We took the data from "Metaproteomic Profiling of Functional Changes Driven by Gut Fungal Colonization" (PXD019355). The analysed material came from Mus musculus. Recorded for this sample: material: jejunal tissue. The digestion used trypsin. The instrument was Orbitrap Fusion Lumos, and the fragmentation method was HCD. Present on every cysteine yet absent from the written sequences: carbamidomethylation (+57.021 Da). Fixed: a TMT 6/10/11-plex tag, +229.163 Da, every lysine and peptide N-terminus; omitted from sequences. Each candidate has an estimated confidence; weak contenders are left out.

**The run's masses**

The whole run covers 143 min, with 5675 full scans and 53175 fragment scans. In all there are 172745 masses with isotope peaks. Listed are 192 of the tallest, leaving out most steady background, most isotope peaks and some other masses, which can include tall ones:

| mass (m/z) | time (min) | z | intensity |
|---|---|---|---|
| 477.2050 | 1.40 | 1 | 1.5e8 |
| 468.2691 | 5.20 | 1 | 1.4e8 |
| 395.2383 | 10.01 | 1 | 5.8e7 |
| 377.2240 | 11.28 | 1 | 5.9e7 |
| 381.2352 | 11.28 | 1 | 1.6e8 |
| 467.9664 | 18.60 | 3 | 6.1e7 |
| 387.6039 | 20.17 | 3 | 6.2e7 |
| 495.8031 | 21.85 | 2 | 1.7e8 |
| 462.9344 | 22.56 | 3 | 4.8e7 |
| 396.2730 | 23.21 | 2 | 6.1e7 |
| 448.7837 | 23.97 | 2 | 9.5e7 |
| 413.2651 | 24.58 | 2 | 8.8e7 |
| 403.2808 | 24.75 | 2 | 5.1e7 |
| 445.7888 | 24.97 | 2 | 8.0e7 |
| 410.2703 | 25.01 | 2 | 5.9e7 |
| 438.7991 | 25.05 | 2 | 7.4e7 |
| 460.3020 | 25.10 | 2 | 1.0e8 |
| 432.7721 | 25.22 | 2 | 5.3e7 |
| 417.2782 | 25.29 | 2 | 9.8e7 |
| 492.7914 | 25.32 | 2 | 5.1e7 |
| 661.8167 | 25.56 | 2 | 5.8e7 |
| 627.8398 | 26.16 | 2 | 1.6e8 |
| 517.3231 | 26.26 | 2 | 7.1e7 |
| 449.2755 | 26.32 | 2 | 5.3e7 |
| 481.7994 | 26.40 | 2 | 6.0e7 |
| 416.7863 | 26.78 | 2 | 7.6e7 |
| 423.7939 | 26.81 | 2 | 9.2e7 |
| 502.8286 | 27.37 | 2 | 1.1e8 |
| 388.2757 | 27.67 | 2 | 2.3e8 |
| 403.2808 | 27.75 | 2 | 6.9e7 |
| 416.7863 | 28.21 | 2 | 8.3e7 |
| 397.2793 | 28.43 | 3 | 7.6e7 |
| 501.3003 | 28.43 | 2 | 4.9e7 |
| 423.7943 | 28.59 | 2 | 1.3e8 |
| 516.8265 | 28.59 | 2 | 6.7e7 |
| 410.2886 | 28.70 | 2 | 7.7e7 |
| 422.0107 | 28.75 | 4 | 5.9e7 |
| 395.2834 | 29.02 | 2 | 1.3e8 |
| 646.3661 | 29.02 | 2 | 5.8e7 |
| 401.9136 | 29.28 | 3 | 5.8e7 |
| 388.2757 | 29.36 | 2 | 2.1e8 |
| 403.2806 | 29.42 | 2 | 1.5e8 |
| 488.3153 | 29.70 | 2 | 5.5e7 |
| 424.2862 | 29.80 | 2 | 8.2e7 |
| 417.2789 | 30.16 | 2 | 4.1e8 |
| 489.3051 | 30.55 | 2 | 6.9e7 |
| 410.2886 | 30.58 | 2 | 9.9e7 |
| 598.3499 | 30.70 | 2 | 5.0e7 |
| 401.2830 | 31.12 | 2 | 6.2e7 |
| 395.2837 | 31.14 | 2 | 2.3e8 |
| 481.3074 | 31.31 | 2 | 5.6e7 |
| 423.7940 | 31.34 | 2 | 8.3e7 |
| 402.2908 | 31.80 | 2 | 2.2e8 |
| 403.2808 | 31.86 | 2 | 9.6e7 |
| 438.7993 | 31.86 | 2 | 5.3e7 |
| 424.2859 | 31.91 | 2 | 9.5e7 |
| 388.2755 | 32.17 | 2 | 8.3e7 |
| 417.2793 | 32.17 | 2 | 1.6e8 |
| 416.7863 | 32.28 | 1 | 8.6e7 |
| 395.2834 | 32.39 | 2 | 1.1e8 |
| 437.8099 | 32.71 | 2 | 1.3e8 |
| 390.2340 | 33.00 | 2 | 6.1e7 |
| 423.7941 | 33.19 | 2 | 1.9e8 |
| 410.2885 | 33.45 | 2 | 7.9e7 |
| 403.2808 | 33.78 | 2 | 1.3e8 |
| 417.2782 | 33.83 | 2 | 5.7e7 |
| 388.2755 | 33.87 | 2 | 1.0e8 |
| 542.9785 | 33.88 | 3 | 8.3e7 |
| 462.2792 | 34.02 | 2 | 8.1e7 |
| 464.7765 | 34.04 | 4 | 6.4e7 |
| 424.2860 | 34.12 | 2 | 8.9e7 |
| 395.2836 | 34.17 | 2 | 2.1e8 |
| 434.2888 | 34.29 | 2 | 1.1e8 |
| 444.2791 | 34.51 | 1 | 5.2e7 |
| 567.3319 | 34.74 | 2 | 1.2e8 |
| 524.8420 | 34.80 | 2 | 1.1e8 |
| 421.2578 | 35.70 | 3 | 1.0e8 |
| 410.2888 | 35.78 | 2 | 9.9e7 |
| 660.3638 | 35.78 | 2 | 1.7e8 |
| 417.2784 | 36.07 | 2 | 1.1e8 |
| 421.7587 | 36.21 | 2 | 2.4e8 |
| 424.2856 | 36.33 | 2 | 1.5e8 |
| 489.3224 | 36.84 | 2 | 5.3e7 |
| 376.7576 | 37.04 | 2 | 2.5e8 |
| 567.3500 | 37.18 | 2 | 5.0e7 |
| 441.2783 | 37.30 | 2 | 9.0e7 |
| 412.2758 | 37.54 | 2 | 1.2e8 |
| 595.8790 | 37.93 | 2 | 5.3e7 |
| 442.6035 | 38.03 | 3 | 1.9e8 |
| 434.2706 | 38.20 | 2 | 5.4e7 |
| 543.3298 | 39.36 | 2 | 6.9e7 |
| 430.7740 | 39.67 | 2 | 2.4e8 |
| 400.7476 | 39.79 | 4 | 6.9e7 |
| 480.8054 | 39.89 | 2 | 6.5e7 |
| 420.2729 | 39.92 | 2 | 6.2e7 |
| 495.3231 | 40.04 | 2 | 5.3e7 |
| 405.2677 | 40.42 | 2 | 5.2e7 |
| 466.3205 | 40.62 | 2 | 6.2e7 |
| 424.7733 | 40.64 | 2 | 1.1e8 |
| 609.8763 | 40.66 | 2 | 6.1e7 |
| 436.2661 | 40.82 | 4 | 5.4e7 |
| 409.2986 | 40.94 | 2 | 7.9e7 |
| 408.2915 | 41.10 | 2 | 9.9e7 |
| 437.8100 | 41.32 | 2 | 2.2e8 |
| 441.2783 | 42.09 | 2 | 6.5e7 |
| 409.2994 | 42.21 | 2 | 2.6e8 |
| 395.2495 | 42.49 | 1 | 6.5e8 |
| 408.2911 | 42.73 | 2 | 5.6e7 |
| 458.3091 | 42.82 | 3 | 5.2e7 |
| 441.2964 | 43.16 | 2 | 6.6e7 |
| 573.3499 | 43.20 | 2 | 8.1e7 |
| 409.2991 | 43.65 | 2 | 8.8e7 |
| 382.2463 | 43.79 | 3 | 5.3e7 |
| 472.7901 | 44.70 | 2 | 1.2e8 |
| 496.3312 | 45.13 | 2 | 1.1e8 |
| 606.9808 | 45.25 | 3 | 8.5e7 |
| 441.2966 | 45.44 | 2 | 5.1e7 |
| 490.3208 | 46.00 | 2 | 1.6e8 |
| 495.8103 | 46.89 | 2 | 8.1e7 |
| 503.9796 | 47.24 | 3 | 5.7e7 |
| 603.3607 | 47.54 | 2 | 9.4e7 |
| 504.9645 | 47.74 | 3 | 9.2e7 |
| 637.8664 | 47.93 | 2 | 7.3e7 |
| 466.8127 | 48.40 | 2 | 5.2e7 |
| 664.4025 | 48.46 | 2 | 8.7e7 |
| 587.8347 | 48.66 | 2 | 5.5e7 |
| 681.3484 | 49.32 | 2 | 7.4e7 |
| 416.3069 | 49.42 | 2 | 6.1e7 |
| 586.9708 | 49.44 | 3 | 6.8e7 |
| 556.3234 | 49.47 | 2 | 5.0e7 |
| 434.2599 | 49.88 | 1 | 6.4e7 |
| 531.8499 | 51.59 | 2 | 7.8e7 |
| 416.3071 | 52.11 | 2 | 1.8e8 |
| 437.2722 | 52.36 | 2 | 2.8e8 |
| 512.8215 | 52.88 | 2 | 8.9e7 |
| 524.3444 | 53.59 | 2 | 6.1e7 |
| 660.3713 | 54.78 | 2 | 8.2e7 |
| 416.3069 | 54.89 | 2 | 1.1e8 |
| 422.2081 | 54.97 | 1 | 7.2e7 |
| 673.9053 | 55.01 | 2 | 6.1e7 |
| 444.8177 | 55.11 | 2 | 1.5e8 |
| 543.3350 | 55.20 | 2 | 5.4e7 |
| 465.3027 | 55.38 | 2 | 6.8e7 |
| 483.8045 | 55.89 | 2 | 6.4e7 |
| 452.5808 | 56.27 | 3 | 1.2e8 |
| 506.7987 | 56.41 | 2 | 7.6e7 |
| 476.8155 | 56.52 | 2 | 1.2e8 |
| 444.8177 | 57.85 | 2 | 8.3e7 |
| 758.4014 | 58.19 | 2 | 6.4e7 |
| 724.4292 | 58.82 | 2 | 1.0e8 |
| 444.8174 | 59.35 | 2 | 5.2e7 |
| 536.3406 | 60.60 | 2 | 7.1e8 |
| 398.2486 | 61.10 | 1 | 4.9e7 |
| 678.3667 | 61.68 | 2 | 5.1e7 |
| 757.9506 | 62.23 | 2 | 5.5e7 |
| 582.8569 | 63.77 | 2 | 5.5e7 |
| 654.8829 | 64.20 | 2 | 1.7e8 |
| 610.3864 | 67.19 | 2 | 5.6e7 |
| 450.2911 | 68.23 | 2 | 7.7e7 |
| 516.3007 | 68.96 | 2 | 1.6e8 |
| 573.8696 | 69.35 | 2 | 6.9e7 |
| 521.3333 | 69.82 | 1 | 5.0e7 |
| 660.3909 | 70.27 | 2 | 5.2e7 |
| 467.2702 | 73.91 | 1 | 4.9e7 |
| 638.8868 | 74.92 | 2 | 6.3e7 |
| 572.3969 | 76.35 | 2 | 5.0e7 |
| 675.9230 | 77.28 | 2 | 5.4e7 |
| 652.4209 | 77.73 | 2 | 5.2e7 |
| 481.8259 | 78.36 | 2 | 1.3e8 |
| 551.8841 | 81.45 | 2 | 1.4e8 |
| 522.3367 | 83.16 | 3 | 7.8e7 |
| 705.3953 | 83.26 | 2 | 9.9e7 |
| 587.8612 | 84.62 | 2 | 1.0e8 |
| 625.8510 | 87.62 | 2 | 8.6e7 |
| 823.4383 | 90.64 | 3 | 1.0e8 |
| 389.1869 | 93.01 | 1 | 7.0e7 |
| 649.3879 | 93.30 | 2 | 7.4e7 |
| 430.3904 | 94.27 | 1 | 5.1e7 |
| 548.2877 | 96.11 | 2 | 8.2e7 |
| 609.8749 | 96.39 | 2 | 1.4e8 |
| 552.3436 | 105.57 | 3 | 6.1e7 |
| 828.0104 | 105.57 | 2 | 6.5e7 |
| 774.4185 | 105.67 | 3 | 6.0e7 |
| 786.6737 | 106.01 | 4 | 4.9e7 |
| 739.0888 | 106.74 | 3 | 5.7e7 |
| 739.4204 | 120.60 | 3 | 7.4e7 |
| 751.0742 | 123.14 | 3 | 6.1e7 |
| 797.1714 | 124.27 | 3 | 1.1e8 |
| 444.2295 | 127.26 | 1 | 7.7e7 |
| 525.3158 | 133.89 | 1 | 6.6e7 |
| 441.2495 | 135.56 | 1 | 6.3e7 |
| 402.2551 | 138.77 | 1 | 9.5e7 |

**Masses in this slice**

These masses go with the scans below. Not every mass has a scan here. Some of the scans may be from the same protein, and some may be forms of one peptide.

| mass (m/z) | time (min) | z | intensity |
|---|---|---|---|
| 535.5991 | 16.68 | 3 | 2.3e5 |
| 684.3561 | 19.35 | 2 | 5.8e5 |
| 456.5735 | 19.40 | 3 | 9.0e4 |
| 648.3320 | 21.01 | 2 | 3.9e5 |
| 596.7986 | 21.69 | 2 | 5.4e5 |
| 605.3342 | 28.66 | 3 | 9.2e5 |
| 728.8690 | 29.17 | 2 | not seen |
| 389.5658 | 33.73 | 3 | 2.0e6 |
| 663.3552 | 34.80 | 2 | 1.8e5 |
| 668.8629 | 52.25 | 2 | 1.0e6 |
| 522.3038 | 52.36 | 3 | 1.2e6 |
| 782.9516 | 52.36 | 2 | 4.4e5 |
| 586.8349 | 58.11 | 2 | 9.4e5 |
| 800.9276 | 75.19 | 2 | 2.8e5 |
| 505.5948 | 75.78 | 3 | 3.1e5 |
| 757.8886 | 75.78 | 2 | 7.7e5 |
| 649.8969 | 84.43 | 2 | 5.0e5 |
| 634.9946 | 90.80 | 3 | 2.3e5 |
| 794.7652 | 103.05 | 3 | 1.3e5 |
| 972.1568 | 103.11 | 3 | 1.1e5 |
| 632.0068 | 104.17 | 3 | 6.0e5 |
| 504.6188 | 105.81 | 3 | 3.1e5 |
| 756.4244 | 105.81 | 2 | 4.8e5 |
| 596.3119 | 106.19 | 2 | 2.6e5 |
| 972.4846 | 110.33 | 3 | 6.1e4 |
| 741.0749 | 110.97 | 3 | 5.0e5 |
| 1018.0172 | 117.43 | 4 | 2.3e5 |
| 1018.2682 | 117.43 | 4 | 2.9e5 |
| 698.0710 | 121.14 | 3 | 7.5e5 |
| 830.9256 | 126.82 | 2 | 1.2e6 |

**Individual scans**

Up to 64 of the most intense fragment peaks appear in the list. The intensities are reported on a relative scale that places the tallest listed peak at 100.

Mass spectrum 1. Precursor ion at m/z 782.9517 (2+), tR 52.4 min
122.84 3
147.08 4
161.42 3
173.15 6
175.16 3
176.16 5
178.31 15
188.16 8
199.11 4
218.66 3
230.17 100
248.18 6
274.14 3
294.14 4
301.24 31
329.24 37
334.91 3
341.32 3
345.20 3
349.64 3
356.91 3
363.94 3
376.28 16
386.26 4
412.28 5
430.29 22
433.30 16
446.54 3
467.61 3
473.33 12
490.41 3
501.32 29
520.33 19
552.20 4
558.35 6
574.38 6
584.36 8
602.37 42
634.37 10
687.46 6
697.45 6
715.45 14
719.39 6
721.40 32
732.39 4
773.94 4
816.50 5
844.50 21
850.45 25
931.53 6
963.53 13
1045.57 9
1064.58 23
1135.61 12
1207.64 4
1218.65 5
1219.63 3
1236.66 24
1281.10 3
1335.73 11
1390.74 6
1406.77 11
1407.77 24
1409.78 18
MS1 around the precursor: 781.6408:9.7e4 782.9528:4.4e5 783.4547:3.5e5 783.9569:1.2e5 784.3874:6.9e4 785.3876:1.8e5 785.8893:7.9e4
Peak labels:
376.28 → y1
433.30 → y2
520.33 → y3
634.37 → y4
721.40 → y5
850.45 → y6
963.53 → y7
1064.58 → y8
1135.61 → y9
1236.66 → y10
329.24 → b1
430.29 → b2
501.32 → b3
602.37 → b4
715.45 → b5
844.50 → b6
931.53 → b7
1045.57 → b8
1218.65 → y10-H2O
1219.63 → y10-NH3
412.28 → b2-H2O
584.36 → b4-H2O
697.45 → b5-H2O
301.24 → a1
473.33 → a3
574.38 → a4
687.46 → a5
816.50 → a6
773.94 → prec-H2O++
274.14 → internal TAT
230.17 → tag ion
Ranking:
- VTATIESNSGK: near certain
Source protein: Calcium-activated chloride channel regulator 4A (Clca4a, Q6Q473)

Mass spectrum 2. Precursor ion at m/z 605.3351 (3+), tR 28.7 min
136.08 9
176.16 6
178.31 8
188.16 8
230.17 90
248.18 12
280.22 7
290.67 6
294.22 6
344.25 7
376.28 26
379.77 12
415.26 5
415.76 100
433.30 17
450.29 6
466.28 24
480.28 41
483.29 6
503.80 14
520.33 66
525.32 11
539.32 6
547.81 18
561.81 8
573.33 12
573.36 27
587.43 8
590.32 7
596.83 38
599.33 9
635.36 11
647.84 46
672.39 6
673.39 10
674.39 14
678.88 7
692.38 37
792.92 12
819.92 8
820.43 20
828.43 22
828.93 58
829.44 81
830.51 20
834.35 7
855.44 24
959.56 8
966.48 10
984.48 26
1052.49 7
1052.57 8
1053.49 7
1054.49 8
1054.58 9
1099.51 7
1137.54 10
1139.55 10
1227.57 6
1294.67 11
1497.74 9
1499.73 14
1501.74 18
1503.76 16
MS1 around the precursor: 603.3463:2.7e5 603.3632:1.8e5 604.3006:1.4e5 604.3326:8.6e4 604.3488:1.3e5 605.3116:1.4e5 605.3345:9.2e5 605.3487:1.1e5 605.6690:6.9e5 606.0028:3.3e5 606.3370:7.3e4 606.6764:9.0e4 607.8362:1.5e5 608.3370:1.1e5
Peak labels:
376.28 → y1
433.30 → y2
520.33 → y3
635.36 → y4
692.38 → y5
855.44 → y6
984.48 → y7
1099.51 → y8
1227.57 → y9
587.43 → b1
294.22 → b1++
830.51 → b3
415.76 → b3++
959.56 → b4
480.28 → b4++
561.81 → b5++
590.32 → b6++
1294.67 → b7
647.84 → b7++
966.48 → y7-H2O
599.33 → prec-H2O+++
136.08 → Y immonium
230.17 → tag ion
Ranking:
- KQDEYGDSGK: near certain
Source protein: Calcium-activated chloride channel regulator 4A (Clca4a, Q6Q473)

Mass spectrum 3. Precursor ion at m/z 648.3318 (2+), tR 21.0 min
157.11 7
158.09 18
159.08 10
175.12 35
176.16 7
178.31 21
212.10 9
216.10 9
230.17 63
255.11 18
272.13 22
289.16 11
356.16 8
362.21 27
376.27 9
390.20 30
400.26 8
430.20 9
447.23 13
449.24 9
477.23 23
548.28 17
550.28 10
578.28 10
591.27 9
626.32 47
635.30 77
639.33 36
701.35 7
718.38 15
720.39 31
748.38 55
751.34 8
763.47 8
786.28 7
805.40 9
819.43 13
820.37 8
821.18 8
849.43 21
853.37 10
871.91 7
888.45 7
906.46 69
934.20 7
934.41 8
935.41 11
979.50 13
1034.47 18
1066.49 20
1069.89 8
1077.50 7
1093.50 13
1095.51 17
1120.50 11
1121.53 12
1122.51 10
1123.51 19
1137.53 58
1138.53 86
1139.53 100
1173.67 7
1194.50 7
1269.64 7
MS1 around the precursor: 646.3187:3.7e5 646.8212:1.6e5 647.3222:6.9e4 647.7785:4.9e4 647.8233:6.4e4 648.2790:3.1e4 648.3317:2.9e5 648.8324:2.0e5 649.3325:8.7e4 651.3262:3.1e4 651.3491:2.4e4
Peak labels:
175.12 → y1
289.16 → y2
447.23 → y4
548.28 → y5
718.38 → y7
819.43 → y8
390.20 → b1
477.23 → b2
578.28 → b3
635.30 → b4
748.38 → b5
849.43 → b6
906.46 → b7
157.11 → y1-H2O
158.09 → y1-NH3
272.13 → y2-NH3
430.20 → y4-NH3
701.35 → y7-NH3
888.45 → b7-H2O
362.21 → a1
449.24 → a2
550.28 → a3
720.39 → a5
639.33 → prec-H2O++
159.08 → internal TG
216.10 → internal TN
230.17 → tag ion
Ranking:
- CSTGITGTNR: near certain
Source protein: Calcium-activated chloride channel regulator 4A (Clca4a, Q6Q473)

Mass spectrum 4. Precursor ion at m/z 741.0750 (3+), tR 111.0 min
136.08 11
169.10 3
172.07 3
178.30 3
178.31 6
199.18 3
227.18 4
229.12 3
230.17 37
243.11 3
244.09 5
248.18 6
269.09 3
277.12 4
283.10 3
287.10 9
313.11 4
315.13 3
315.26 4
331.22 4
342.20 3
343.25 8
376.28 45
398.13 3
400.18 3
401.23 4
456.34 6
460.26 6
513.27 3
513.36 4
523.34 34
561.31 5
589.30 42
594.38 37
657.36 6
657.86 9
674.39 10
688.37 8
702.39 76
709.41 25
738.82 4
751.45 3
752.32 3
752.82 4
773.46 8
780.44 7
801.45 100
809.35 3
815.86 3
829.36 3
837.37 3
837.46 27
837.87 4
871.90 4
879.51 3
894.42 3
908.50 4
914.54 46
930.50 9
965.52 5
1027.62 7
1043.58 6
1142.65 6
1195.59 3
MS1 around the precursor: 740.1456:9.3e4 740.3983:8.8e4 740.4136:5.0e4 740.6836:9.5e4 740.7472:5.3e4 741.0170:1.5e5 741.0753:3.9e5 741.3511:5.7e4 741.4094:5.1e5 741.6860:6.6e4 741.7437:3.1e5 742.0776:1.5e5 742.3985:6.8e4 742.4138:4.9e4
Peak labels:
376.28 → y1
523.34 → y2
594.38 → y3
709.41 → y4
780.44 → y5
837.46 → y6
908.50 → y7
965.52 → y8
331.22 → b1
460.26 → b2
589.30 → b3
702.39 → b4
801.45 → b5
914.54 → b6
1027.62 → b7
1142.65 → b8
561.31 → a3
674.39 → a4
773.46 → a5
172.07 → internal NG
199.18 → internal LL-CO
227.18 → internal LL
229.12 → internal LD
243.11 → internal NGA
244.09 → internal GAD
287.10 → internal DNG
315.13 → internal AGAD
342.20 → internal ELV
400.18 → internal LDNG
230.17 → tag ion
Ranking:
- TEELVLLDNGAGADAFK: near certain
Source protein: Calcium-activated chloride channel regulator 4A (Clca4a, Q6Q473)

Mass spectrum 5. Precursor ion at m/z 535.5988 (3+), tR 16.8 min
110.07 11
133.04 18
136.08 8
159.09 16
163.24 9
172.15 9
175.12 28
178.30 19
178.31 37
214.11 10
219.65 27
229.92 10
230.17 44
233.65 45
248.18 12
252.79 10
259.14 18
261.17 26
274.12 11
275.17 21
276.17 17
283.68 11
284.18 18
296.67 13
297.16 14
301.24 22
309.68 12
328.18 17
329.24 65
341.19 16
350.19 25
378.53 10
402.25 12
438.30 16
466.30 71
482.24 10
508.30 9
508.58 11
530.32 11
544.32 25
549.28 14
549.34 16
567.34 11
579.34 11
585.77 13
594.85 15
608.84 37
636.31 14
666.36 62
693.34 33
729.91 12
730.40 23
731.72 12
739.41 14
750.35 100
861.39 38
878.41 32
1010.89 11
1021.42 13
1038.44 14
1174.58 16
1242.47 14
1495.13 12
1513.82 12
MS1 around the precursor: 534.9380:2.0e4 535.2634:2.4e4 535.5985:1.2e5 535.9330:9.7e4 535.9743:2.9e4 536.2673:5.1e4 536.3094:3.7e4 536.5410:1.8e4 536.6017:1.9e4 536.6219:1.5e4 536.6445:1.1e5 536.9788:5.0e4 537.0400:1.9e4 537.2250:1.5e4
Peak labels:
175.12 → y1
276.17 → y2
549.28 → y4
636.31 → y5
693.34 → y6
750.35 → y7
878.41 → y8
1038.44 → y9
329.24 → b1
466.30 → b2
233.65 → b2++
567.34 → b3
284.18 → b3++
259.14 → y2-NH3
861.39 → y8-NH3
1021.42 → y9-NH3
549.34 → b3-H2O
275.17 → b3-H2O++
301.24 → a1
438.30 → a2
274.12 → internal CI
110.07 → H immonium
133.04 → C(cam) immonium
230.17 → tag ion
Ranking:
- VHTCQGGSCITR: near certain
Source protein: a variant or close relative of Calcium-activated chloride channel regulator 4A (Clca4a, Q6Q473)

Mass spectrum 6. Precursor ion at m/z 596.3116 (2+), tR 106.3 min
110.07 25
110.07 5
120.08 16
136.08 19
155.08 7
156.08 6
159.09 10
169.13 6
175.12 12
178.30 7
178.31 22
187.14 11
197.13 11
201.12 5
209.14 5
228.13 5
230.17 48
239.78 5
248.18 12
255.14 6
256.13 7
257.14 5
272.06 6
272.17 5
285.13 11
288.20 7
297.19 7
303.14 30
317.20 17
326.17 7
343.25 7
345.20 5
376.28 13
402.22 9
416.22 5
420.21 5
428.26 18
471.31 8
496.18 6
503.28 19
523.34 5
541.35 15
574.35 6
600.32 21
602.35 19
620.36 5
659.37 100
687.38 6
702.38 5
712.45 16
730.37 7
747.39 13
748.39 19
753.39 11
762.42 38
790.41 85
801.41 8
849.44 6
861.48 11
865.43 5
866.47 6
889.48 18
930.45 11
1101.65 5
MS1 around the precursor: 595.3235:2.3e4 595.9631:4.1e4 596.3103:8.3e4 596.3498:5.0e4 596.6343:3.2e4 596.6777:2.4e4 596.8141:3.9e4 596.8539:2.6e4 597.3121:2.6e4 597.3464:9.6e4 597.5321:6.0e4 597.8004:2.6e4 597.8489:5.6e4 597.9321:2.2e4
Peak labels:
303.14 → y2
317.20 → b1
503.28 → b2
602.35 → b3
659.37 → b4
790.41 → b5
889.48 → b6
285.13 → y2-H2O
574.35 → a3
762.42 → a5
861.48 → a6
110.07 → H immonium
120.08 → F immonium
159.09 → W immonium
230.17 → tag ion
Ranking:
- SWVGMVHF: near certain
Source protein: Calcium-activated chloride channel regulator 4A (Clca4a, Q6Q473)

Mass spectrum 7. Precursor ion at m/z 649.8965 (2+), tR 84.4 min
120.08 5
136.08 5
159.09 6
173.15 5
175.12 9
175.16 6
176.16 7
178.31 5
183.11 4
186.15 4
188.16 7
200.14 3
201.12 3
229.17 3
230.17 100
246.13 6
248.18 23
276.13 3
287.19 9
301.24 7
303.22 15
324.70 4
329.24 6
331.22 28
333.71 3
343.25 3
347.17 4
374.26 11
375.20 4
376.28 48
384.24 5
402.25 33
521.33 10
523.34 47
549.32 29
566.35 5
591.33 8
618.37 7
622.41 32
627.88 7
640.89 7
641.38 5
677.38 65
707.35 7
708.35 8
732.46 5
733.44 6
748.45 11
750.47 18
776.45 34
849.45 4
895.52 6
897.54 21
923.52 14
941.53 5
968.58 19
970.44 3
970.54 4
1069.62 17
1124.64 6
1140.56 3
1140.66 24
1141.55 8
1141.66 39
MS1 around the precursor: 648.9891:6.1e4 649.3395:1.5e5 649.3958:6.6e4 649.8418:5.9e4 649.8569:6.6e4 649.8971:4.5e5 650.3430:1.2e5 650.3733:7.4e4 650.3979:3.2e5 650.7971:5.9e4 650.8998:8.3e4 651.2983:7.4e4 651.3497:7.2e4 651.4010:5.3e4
Peak labels:
376.28 → y1
523.34 → y2
622.41 → y3
750.47 → y4
897.54 → y5
968.58 → y6
331.22 → b1
402.25 → b2
549.32 → b3
677.38 → b4
776.45 → b5
923.52 → b6
732.46 → y4-H2O
733.44 → y4-NH3
384.24 → b2-H2O
303.22 → a1
374.26 → a2
521.33 → a3
748.45 → a5
895.52 → a6
640.89 → prec-H2O++
641.38 → prec-NH3++
276.13 → internal FQ
347.17 → internal AFQ
375.20 → internal FQV
120.08 → F immonium
230.17 → tag ion
Ranking:
- TAFQVFK: near certain
Source protein: a variant or close relative of Calcium-activated chloride channel regulator 4A (Clca4a, Q6Q473)

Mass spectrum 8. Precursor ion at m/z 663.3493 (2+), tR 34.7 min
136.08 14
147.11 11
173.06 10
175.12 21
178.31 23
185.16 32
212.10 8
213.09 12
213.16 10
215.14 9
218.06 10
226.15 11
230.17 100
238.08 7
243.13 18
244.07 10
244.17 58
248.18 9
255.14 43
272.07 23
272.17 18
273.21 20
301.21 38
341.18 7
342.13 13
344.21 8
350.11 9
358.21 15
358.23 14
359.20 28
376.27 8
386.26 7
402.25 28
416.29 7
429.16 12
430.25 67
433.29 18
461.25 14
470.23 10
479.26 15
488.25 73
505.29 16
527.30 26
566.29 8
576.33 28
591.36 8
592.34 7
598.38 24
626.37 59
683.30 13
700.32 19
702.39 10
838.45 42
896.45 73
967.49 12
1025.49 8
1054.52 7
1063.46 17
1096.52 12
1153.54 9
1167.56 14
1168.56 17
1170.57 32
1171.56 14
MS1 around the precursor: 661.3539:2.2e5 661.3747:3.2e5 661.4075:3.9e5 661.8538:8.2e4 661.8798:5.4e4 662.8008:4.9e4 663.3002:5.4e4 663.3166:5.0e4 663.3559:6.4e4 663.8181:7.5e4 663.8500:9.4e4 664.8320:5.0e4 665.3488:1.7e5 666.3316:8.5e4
Peak labels:
175.12 → y1
272.17 → y2
359.20 → y3
488.25 → y4
700.32 → y6
896.45 → y8
1025.49 → y9
301.21 → b1
430.25 → b2
527.30 → b3
626.37 → b4
838.45 → b6
967.49 → b7
1054.52 → b8
255.14 → y2-NH3
470.23 → y4-H2O
683.30 → y6-NH3
273.21 → a1
402.25 → a2
598.38 → a4
213.09 → internal PD
342.13 → internal PDE
429.16 → internal PDES
230.17 → tag ion
Ranking:
- AEPVPDESPR: near certain
Source protein: a variant or close relative of Calcium-activated chloride channel regulator 4A (Clca4a, Q6Q473)

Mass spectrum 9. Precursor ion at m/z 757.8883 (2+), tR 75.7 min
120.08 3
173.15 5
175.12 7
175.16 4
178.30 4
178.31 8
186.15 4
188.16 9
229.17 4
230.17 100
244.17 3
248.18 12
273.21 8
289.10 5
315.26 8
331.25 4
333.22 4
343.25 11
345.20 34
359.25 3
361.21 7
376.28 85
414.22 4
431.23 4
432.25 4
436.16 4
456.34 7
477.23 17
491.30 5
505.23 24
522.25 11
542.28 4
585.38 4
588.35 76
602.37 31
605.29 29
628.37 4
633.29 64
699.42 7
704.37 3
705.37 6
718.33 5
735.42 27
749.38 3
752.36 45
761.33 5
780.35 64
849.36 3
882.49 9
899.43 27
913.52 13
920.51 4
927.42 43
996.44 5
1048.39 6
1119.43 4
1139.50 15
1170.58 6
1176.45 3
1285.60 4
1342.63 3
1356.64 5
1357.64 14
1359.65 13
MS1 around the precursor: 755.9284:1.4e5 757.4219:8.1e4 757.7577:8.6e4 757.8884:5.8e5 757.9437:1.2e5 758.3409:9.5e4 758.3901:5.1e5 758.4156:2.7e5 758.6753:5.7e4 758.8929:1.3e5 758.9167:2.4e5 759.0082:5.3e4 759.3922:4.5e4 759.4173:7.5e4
Peak labels:
376.28 → y1
491.30 → y2
588.35 → y3
735.42 → y4
882.49 → y5
1170.58 → y7
345.20 → b1
505.23 → b2
633.29 → b3
780.35 → b4
927.42 → b5
1139.50 → b7
359.25 → y1-NH3
477.23 → a2
605.29 → a3
752.36 → a4
899.43 → a5
749.38 → prec-NH3++
289.10 → internal CQ
436.16 → internal CQF
120.08 → F immonium
230.17 → tag ion
Ranking:
- DCQFFPDK: near certain
Source protein: Calcium-activated chloride channel regulator 4A (Clca4a, Q6Q473)

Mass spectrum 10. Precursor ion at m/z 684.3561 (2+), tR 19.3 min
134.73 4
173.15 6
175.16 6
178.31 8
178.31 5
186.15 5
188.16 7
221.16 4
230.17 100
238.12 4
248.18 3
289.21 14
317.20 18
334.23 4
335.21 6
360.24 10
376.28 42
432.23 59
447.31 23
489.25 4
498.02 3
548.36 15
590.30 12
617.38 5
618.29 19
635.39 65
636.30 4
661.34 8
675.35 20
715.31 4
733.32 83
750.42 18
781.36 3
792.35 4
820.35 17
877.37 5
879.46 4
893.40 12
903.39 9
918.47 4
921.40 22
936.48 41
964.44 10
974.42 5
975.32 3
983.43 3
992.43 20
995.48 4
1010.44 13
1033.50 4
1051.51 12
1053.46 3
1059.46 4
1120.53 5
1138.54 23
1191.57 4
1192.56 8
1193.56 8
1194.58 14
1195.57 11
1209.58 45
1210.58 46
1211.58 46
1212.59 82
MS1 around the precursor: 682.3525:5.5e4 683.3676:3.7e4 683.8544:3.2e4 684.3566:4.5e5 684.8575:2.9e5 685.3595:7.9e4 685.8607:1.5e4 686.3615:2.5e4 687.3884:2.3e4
Peak labels:
376.28 → y1
447.31 → y2
548.36 → y3
635.39 → y4
750.42 → y5
879.46 → y6
936.48 → y7
1051.51 → y8
317.20 → b1
432.23 → b2
489.25 → b3
618.29 → b4
733.32 → b5
820.35 → b6
921.40 → b7
992.43 → b8
617.38 → y4-H2O
918.47 → y7-H2O
1033.50 → y8-H2O
715.31 → b5-H2O
903.39 → b7-H2O
974.42 → b8-H2O
289.21 → a1
590.30 → a4
792.35 → a6
893.40 → a7
964.44 → a8
675.35 → prec-H2O++
230.17 → tag ion
Ranking:
- SDGEDSTAK: near certain
Source protein: Calcium-activated chloride channel regulator 4A (Clca4a, Q6Q473)

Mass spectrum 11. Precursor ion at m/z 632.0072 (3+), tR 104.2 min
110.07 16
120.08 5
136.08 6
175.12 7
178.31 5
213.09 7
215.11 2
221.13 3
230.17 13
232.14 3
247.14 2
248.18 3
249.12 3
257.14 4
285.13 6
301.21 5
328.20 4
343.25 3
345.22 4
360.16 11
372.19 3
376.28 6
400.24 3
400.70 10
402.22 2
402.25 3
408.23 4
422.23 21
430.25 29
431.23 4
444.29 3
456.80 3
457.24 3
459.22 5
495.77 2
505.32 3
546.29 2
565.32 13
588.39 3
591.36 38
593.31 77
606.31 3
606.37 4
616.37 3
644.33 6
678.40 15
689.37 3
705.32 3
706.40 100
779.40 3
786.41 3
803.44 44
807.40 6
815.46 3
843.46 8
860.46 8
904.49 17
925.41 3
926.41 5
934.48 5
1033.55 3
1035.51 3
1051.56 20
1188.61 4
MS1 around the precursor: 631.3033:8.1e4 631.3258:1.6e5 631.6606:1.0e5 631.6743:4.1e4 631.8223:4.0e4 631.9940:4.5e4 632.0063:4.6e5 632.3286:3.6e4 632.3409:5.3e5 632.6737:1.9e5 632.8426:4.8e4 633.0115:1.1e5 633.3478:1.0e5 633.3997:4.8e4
Peak labels:
175.12 → y1
232.14 → y2
345.22 → y3
444.29 → y4
591.36 → y5
803.44 → y7
402.22 → y7++
904.49 → y8
1051.56 → y9
301.21 → b1
430.25 → b2
593.31 → b3
706.40 → b4
843.46 → b5
422.23 → b5++
495.77 → b6++
546.29 → b7++
1188.61 → b8
215.11 → y2-NH3
328.20 → y3-NH3
689.37 → y6-NH3
786.41 → y7-NH3
1033.55 → y9-H2O
402.25 → a2
565.32 → a3
678.40 → a4
815.46 → a5
213.09 → internal PD
221.13 → internal FT-CO
247.14 → internal FV
249.12 → internal FT
257.14 → internal HF-CO
285.13 → internal HF
360.16 → internal PDF
459.22 → internal PDFV
110.07 → H immonium
120.08 → F immonium
136.08 → Y immonium
230.17 → tag ion
Ranking:
- AEYIHFTPDFVLGR: near certain
Source protein: Calcium-activated chloride channel regulator 4A (Clca4a, Q6Q473)

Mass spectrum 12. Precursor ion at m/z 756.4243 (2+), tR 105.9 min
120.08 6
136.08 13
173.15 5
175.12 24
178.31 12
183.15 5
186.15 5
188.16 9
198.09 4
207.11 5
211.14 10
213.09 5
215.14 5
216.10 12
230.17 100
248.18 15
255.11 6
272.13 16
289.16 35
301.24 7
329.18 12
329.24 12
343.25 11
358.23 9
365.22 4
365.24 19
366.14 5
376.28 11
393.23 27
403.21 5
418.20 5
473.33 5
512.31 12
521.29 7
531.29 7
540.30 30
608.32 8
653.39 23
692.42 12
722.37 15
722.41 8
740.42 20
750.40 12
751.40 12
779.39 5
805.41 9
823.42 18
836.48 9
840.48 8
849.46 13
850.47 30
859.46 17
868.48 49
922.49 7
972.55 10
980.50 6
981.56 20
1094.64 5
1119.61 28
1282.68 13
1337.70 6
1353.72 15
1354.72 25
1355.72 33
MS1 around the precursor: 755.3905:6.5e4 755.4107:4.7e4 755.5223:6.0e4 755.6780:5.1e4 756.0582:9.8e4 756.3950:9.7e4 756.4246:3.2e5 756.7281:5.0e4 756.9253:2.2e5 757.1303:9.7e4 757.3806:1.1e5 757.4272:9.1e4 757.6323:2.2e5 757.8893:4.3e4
Peak labels:
175.12 → y1
289.16 → y2
418.20 → y3
531.29 → y4
859.46 → y7
972.55 → y8
1119.61 → y9
393.23 → b1
540.30 → b2
653.39 → b3
740.42 → b4
868.48 → b5
981.56 → b6
1094.64 → b7
272.13 → y2-NH3
722.41 → b4-H2O
850.47 → b5-H2O
365.24 → a1
512.31 → a2
840.48 → a5
198.09 → internal SQ-H2O
216.10 → internal SQ
329.18 → internal LSQ
120.08 → F immonium
136.08 → Y immonium
230.17 → tag ion
Ranking:
- YFLSQIIENR: near certain
Source protein: Calcium-activated chloride channel regulator 4A (Clca4a, Q6Q473)

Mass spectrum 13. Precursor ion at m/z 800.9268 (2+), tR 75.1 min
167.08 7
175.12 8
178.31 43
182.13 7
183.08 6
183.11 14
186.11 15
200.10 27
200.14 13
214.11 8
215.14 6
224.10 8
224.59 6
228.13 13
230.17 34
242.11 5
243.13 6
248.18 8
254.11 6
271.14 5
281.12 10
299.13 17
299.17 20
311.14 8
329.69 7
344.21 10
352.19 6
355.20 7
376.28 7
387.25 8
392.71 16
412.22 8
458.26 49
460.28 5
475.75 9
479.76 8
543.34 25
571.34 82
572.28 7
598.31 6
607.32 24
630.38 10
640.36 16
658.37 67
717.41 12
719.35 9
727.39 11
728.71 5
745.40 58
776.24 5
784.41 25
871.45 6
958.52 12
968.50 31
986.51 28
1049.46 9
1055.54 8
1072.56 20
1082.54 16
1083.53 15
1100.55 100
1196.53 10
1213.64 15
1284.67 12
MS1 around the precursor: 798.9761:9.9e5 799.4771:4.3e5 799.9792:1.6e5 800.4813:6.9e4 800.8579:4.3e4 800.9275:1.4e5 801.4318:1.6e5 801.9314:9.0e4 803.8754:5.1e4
Peak labels:
344.21 → b1
458.26 → b2
571.34 → b3
658.37 → b4
745.40 → b5
986.51 → b8
1100.55 → b9
1213.64 → b10
1284.67 → b11
299.17 → y3-H2O
598.31 → y6-NH3
640.36 → b4-H2O
727.39 → b5-H2O
784.41 → b6-H2O
968.50 → b8-H2O
1082.54 → b9-H2O
1083.53 → b9-NH3
543.34 → a3
630.38 → a4
717.41 → a5
958.52 → a8
1072.56 → a9
200.10 → internal AQ
200.14 → internal NL-CO
224.10 → internal SGP-H2O
228.13 → internal NL
242.11 → internal SGP
281.12 → internal PSN-H2O
299.13 → internal PSN
412.22 → internal PSNI
230.17 → tag ion
Ranking:
- NNLSSGPSNIAQVA: near certain
Source protein: a variant or close relative of Calcium-activated chloride channel regulator 4A (Clca4a, Q6Q473)

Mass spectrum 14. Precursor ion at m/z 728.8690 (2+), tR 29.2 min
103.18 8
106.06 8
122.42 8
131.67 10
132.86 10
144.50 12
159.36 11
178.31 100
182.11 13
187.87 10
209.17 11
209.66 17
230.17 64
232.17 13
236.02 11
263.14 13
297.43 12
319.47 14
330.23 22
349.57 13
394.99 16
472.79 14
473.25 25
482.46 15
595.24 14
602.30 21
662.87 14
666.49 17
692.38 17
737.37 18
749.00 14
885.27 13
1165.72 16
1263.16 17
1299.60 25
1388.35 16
Compared with scan 2, this peptide measures about 357.26 Da lighter. The peaks in common include scan 2's y5. Moved by the same mass: that scan's b3 to 473.25 (b2 here), b4 to 602.30 (b3 here).
Peak labels:
692.38 → y5
473.25 → b2
602.30 → b3
330.23 → a1
230.17 → tag ion
Ranking:
- QDEYGDSGK: toss-up
Source protein: Calcium-activated chloride channel regulator 4A (Clca4a, Q6Q473), if the peptide is right

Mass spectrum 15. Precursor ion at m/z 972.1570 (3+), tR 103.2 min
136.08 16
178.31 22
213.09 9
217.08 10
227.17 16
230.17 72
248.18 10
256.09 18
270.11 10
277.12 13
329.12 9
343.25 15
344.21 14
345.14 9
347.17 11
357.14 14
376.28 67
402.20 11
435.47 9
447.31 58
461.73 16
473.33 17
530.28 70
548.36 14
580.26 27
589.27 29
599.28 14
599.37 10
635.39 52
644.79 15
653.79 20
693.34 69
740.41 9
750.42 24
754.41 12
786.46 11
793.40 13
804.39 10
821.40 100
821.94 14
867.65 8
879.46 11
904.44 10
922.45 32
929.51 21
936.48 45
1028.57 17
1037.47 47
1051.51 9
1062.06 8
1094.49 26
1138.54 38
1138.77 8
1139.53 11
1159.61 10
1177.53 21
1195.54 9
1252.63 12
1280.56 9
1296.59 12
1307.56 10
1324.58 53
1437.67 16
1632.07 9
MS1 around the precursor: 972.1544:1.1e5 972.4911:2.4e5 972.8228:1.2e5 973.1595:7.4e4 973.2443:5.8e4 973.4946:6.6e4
Relative to scan 10, the neutral mass is about 1546.75 Da heavier. Recurring here: that scan's y1, y2, y3, y4, y5, y6, y7 and y8.
Peak labels:
376.28 → y1
447.31 → y2
548.36 → y3
635.39 → y4
750.42 → y5
879.46 → y6
936.48 → y7
1051.51 → y8
1138.54 → y9
344.21 → b1
530.28 → b3
693.34 → b4
821.40 → b5
922.45 → b6
1037.47 → b7
1094.49 → b8
1195.54 → b9
1324.58 → b10
1437.67 → b11
904.44 → b6-H2O
1177.53 → b9-H2O
1307.56 → b10-NH3
793.40 → a5
1296.59 → a10
217.08 → internal TD
227.17 → internal IL
345.14 → internal QTD
136.08 → Y immonium
230.17 → tag ion
Ranking:
- NGEYQTDGTEILLLSDGEDSTAK: near certain
Source protein: Calcium-activated chloride channel regulator 4A (Clca4a, Q6Q473)

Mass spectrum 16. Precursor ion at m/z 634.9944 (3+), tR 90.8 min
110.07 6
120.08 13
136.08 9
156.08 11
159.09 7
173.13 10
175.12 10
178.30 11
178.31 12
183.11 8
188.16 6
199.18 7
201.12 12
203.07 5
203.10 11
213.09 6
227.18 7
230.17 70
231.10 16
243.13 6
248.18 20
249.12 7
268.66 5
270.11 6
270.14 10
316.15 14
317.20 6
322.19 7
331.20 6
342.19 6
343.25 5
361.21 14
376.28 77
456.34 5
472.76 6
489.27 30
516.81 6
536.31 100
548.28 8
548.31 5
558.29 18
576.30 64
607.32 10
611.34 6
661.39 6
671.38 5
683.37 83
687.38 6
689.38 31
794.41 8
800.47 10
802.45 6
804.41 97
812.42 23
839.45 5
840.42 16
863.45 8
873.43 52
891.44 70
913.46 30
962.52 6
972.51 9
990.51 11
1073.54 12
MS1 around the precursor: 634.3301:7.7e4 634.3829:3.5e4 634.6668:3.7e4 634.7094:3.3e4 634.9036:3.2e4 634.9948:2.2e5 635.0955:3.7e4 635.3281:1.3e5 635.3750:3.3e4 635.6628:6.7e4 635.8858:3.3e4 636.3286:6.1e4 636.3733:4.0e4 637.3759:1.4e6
Peak labels:
376.28 → y1
536.31 → y2
268.66 → y2++
683.37 → y3
342.19 → y3++
812.42 → y4
913.46 → y5
361.21 → b1
489.27 → b2
576.30 → b3
689.38 → b4
804.41 → b5
891.44 → b6
990.51 → b7
794.41 → y4-H2O
558.29 → b3-H2O
671.38 → b4-H2O
873.43 → b6-H2O
972.51 → b7-H2O
1073.54 → b8-H2O
548.31 → a3
661.39 → a4
863.45 → a6
962.52 → a7
173.13 → internal SI-CO
183.11 → internal SI-H2O
201.12 → internal SI
203.07 → internal DS
203.10 → internal TE-CO
213.09 → internal TE-H2O
231.10 → internal TE
316.15 → internal SID
120.08 → F immonium
230.17 → tag ion
Ranking:
- MQSIDSVTEFCK: near certain
Source protein: Calcium-activated chloride channel regulator 4A (Clca4a, Q6Q473)

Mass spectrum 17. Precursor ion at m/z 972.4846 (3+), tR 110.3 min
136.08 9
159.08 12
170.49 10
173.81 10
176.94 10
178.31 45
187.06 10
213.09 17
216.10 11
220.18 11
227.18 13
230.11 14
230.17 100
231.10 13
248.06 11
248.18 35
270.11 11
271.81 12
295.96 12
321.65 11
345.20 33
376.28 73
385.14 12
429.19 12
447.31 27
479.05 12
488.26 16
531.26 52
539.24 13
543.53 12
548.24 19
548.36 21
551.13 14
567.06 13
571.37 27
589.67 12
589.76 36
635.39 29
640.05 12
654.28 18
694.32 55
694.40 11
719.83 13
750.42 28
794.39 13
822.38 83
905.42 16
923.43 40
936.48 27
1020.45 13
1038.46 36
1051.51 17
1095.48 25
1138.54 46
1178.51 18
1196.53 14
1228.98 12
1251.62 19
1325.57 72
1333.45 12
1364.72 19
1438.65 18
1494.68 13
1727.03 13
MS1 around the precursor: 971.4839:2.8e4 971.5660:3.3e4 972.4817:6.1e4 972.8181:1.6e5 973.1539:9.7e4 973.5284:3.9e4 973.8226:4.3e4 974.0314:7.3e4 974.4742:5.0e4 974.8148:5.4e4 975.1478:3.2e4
Against scan 15, this peptide measures about 0.98 Da heavier. The peaks in common include scan 15's y1, y2, y3, y4, y5, y7, y8 and y9. Moved by the same mass: that scan's b1 to 345.20, b3 to 531.26, b4 to 694.32, b5 to 822.38, b6 to 923.43.
Peak labels:
376.28 → y1
447.31 → y2
548.36 → y3
635.39 → y4
750.42 → y5
936.48 → y7
1051.51 → y8
1138.54 → y9
1251.62 → y10
1364.72 → y11
345.20 → b1
531.26 → b3
694.32 → b4
822.38 → b5
923.43 → b6
1038.46 → b7
1095.48 → b8
1196.53 → b9
1325.57 → b10
1438.65 → b11
905.42 → b6-H2O
1020.45 → b7-H2O
1178.51 → b9-H2O
159.08 → internal GT
213.09 → internal TE-H2O
227.18 → internal IL
230.11 → internal QT
231.10 → internal TE
136.08 → Y immonium
230.17 → tag ion
Ranking:
- N[+0.9840]GEYQTDGTEILLLSDGEDSTAK: near certain
Source protein: Calcium-activated chloride channel regulator 4A (Clca4a, Q6Q473)

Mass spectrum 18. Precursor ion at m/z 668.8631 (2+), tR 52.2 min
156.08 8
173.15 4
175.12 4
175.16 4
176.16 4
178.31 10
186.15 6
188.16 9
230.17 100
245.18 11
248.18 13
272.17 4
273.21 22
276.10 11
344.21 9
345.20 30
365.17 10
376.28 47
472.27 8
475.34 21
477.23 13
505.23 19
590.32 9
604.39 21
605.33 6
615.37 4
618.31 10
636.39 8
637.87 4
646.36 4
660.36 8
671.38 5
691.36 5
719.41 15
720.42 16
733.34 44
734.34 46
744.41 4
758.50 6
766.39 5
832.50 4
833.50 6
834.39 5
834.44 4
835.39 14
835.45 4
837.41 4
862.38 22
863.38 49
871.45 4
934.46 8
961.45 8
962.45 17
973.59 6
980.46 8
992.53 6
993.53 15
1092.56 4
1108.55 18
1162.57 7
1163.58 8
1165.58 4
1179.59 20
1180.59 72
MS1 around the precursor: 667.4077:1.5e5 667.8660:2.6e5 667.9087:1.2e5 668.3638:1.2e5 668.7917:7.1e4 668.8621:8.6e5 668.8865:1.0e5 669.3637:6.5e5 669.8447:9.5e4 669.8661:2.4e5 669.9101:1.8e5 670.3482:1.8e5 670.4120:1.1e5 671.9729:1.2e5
Peak labels:
376.28 → y1
475.34 → y2
604.39 → y3
719.41 → y4
832.50 → y5
992.53 → y6
345.20 → b1
505.23 → b2
618.31 → b3
733.34 → b4
862.38 → b5
961.45 → b6
477.23 → a2
590.32 → a3
834.39 → a5
230.17 → tag ion
Ranking:
- DCIDEVK: near certain
Source protein: Calcium-activated chloride channel regulator 4A (Clca4a, Q6Q473)

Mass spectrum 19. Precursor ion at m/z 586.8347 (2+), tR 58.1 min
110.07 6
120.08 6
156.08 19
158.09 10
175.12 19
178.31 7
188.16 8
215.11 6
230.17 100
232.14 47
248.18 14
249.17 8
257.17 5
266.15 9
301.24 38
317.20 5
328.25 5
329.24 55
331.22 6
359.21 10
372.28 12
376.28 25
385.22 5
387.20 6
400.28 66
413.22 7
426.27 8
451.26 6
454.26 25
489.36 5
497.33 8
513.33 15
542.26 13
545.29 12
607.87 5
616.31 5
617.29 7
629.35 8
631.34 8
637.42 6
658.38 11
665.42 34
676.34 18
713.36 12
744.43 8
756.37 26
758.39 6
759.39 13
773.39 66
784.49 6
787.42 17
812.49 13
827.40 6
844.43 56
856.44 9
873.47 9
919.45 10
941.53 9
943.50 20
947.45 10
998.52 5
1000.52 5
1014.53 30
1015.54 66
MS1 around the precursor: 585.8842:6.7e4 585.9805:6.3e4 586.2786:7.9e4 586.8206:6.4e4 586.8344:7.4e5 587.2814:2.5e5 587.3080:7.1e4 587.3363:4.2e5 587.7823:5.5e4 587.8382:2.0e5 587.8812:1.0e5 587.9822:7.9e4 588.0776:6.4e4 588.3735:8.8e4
Peak labels:
175.12 → y1
232.14 → y2
676.34 → y6
773.39 → y7
387.20 → y7++
844.43 → y8
329.24 → b1
400.28 → b2
497.33 → b3
665.42 → b5
812.49 → b6
941.53 → b7
158.09 → y1-NH3
215.11 → y2-NH3
756.37 → y7-NH3
827.40 → y8-NH3
301.24 → a1
372.28 → a2
637.42 → a5
784.49 → a6
266.15 → internal APP
413.22 → internal PPAF
542.26 → internal PPAFE
120.08 → F immonium
230.17 → tag ion
Ranking:
- VAPPAFEGR: near certain
Source protein: a variant or close relative of Calcium-activated chloride channel regulator 4A (Clca4a, Q6Q473)

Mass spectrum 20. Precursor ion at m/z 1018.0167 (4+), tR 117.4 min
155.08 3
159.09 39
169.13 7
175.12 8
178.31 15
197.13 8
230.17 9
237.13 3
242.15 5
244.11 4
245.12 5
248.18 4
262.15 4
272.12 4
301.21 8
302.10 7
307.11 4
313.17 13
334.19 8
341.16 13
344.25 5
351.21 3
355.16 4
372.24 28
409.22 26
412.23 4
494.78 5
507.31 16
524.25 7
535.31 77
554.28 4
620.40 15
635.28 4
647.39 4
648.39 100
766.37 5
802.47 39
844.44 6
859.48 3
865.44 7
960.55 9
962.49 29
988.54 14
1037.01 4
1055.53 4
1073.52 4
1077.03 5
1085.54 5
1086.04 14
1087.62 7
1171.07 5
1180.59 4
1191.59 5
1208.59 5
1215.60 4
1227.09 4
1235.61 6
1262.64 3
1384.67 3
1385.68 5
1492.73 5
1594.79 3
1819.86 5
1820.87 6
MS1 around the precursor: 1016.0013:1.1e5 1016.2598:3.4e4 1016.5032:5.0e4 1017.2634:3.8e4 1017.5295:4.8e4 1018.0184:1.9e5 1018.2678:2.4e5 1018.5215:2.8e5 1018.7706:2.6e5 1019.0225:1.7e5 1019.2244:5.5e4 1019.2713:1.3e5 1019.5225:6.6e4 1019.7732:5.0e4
Peak labels:
175.12 → y1
262.15 → y2
409.22 → y3
524.25 → y4
766.37 → y6
865.44 → y7
962.49 → y8
1262.64 → y11
1492.73 → y13
1819.86 → y16
1037.01 → y18++
1085.54 → y19++
1171.07 → y21++
1384.67 → y25++
301.21 → b1
372.24 → b2
535.31 → b3
648.39 → b4
802.47 → b6
988.54 → b7
1087.62 → b8
245.12 → y2-NH3
635.28 → y5-H2O
1073.52 → y9-NH3
1077.03 → y19-NH3++
344.25 → a2
507.31 → a3
620.40 → a4
960.55 → a7
155.08 → internal PG
169.13 → internal PV-CO
197.13 → internal PV
242.15 → internal IQ
244.11 → internal GW
272.12 → internal VDG
302.10 → internal DGE
341.16 → internal PGW
351.21 → internal PPR
554.28 → internal PVLED
159.09 → W immonium
230.17 → tag ion
1820.87 → y16 M+1
Ranking:
- AAYIPGWVVDGEIQGNPPRPETTEATQPVLEDFSR: near certain
Source protein: Calcium-activated chloride channel regulator 4A (Clca4a, Q6Q473) (or a close relative)

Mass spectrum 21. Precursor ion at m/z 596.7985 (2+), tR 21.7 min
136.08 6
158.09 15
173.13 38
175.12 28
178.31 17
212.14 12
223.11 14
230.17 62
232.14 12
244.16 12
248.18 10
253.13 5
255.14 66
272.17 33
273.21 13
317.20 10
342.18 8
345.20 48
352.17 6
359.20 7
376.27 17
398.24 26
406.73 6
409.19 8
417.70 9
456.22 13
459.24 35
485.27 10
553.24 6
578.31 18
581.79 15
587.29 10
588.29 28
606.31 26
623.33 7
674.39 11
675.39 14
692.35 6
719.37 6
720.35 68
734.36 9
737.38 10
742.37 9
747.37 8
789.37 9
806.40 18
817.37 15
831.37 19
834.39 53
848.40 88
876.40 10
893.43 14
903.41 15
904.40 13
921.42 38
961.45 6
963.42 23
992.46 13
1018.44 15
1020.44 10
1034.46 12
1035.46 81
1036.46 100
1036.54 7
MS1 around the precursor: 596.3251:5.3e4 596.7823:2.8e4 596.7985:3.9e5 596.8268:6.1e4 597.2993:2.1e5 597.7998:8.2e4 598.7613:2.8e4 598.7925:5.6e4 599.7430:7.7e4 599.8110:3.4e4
Peak labels:
175.12 → y1
272.17 → y2
359.20 → y3
587.29 → y5
734.36 → y6
848.40 → y7
345.20 → b1
459.24 → b2
606.31 → b3
720.35 → b4
834.39 → b5
921.42 → b6
158.09 → y1-NH3
255.14 → y2-NH3
342.18 → y3-NH3
456.22 → y4-NH3
831.37 → y7-NH3
817.37 → b5-NH3
903.41 → b6-H2O
904.40 → b6-NH3
317.20 → a1
578.31 → a3
692.35 → a4
806.40 → a5
893.43 → a6
588.29 → prec-NH3++
230.17 → tag ion
Ranking:
- DNFNNSPR: near certain
Source protein: Calcium-activated chloride channel regulator 4A (Clca4a, Q6Q473)

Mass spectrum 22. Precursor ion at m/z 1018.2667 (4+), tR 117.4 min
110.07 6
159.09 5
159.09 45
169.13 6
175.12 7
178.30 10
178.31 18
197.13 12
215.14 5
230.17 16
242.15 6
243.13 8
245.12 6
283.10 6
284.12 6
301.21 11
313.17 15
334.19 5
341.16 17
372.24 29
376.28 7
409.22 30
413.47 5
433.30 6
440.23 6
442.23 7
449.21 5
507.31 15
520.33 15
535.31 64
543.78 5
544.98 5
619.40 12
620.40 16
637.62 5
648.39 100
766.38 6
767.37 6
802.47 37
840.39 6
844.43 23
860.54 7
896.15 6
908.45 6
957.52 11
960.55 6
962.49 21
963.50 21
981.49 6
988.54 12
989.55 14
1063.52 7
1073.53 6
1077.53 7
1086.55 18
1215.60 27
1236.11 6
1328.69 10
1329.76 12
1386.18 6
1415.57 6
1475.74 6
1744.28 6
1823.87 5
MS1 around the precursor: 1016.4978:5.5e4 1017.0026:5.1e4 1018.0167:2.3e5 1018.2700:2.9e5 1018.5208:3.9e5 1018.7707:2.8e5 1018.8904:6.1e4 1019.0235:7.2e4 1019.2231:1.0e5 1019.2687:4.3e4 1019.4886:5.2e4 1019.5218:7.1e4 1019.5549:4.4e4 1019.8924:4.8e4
Peak labels:
175.12 → y1
409.22 → y3
962.49 → y8
301.21 → b1
372.24 → b2
535.31 → b3
648.39 → b4
802.47 → b6
988.54 → b7
245.12 → y2-NH3
1073.53 → y9-NH3
507.31 → a3
620.40 → a4
960.55 → a7
169.13 → internal PV-CO
197.13 → internal PV
215.14 → internal EI-CO
242.15 → internal IQ
243.13 → internal EI
341.16 → internal PGW
440.23 → internal PGWV
159.09 → W immonium
230.17 → tag ion
963.50 → y8 M+1
989.55 → b7 M+1
Ranking:
- AAYIPGWVVDGEIQGNPPRPETTEATQPVLEDFSR via the M+1 peak: very likely
Source protein: Calcium-activated chloride channel regulator 4A (Clca4a, Q6Q473) (or a close relative)

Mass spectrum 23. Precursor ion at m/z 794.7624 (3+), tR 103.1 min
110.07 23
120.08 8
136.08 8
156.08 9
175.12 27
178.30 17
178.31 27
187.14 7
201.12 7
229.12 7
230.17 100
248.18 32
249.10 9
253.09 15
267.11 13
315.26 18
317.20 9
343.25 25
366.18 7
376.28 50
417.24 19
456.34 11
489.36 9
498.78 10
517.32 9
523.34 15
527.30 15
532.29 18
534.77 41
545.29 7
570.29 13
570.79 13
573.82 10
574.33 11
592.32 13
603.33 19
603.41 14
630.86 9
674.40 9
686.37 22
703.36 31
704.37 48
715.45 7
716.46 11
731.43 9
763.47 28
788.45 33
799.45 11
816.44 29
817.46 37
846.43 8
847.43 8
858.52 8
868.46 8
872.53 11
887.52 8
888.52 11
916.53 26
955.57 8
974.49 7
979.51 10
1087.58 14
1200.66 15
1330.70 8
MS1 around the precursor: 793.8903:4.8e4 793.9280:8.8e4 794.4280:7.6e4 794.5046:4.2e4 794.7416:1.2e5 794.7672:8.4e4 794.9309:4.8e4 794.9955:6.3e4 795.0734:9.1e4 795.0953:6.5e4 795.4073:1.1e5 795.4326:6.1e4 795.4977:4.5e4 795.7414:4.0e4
Peak labels:
175.12 → y1
417.24 → y3
846.43 → y7
974.49 → y8
1087.58 → y9
1200.66 → y10
317.20 → b1
532.29 → b3
603.33 → b4
704.37 → b5
817.46 → b6
916.53 → b7
527.30 → b8++
592.32 → y10-NH3++
686.37 → b5-H2O
799.45 → b6-H2O
366.18 → internal VHE
110.07 → H immonium
230.17 → tag ion
847.43 → y7 M+1
Ranking:
- SSQATIVHELIQINSDIER: near certain
Source protein: Calcium-activated chloride channel regulator 4A (Clca4a, Q6Q473)

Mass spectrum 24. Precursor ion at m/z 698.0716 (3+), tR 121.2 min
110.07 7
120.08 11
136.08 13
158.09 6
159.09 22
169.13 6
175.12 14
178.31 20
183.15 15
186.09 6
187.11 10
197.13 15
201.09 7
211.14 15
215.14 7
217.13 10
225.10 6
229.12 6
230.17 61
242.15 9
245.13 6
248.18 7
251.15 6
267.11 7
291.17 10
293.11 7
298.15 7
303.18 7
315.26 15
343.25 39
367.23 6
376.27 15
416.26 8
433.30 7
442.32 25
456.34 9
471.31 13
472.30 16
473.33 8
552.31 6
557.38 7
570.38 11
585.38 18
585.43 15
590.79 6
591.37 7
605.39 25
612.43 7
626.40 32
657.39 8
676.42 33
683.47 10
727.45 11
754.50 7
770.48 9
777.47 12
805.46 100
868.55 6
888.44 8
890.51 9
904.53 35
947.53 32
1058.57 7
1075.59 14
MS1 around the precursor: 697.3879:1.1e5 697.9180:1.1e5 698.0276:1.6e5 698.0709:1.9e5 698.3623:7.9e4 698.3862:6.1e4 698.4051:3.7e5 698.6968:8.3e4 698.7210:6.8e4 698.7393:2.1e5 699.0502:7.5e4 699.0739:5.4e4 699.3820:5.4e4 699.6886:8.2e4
Peak labels:
175.12 → y1
303.18 → y3
416.26 → y4
626.40 → y6
727.45 → y7
890.51 → y8
947.53 → y9
1075.59 → y10
343.25 → b1
442.32 → b2
605.39 → b3
676.42 → b4
805.46 → b5
904.53 → b6
158.09 → y1-NH3
1058.57 → y10-NH3
315.26 → a1
777.47 → a5
183.15 → internal PI-CO
186.09 → internal QG
201.09 → internal AE
211.14 → internal PI
229.12 → internal EV
242.15 → internal LQ
136.08 → Y immonium
230.17 → tag ion
Ranking:
- IVYAEVLQGYTPIIGAR: near certain
Source protein: Calcium-activated chloride channel regulator 4A (Clca4a, Q6Q473)

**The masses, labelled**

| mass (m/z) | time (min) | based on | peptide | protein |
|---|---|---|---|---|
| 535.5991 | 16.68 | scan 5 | VHTCQGGSCITR | a variant or close relative of Clca4a |
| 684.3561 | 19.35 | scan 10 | SDGEDSTAK | Clca4a |
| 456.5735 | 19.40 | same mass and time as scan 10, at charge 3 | SDGEDSTAK | Clca4a |
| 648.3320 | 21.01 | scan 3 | CSTGITGTNR | Clca4a |
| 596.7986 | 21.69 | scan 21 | DNFNNSPR | Clca4a |
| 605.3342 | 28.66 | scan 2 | KQDEYGDSGK | Clca4a |
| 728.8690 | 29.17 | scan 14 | QDEYGDSGK (uncertain) | Clca4a, if the peptide is right |
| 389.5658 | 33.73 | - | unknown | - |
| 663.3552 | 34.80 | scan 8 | AEPVPDESPR | a variant or close relative of Clca4a |
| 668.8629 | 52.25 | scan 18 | DCIDEVK | Clca4a |
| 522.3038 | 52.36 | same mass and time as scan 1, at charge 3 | VTATIESNSGK | Clca4a |
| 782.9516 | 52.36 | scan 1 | VTATIESNSGK | Clca4a |
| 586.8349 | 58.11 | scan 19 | VAPPAFEGR | a variant or close relative of Clca4a |
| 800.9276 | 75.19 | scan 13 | NNLSSGPSNIAQVA | a variant or close relative of Clca4a |
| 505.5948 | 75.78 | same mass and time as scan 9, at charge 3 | DCQFFPDK | Clca4a |
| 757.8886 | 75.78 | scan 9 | DCQFFPDK | Clca4a |
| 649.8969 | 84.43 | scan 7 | TAFQVFK | a variant or close relative of Clca4a |
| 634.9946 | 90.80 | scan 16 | MQSIDSVTEFCK | Clca4a |
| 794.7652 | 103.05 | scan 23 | SSQATIVHELIQINSDIER | Clca4a |
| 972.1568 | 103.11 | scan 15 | NGEYQTDGTEILLLSDGEDSTAK | Clca4a |
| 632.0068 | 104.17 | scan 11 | AEYIHFTPDFVLGR | Clca4a |
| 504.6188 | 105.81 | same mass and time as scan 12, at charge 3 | YFLSQIIENR | Clca4a |
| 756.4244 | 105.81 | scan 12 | YFLSQIIENR | Clca4a |
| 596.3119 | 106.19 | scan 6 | SWVGMVHF | Clca4a |
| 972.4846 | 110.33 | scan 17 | N[+0.9840]GEYQTDGTEILLLSDGEDSTAK | Clca4a |
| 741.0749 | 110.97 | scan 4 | TEELVLLDNGAGADAFK | Clca4a |
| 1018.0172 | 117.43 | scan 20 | AAYIPGWVVDGEIQGNPPRPETTEATQPVLEDFSR | Clca4a (or a close relative) |
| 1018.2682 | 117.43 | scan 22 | AAYIPGWVVDGEIQGNPPRPETTEATQPVLEDFSR via the M+1 peak | Clca4a (or a close relative) |
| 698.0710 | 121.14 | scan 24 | IVYAEVLQGYTPIIGAR | Clca4a |
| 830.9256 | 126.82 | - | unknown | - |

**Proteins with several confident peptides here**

- Scans 1, 2, 3, 4, 5, 6, 7, 8, 9, 10, 11, 12, 13, 15, 16, 17, 18, 19, 20, 21, 22, 23 and 24: 21 peptides of Calcium-activated chloride channel regulator 4A (Clca4a, Q6Q473) or of its close relatives. Scan 14 may belong here too.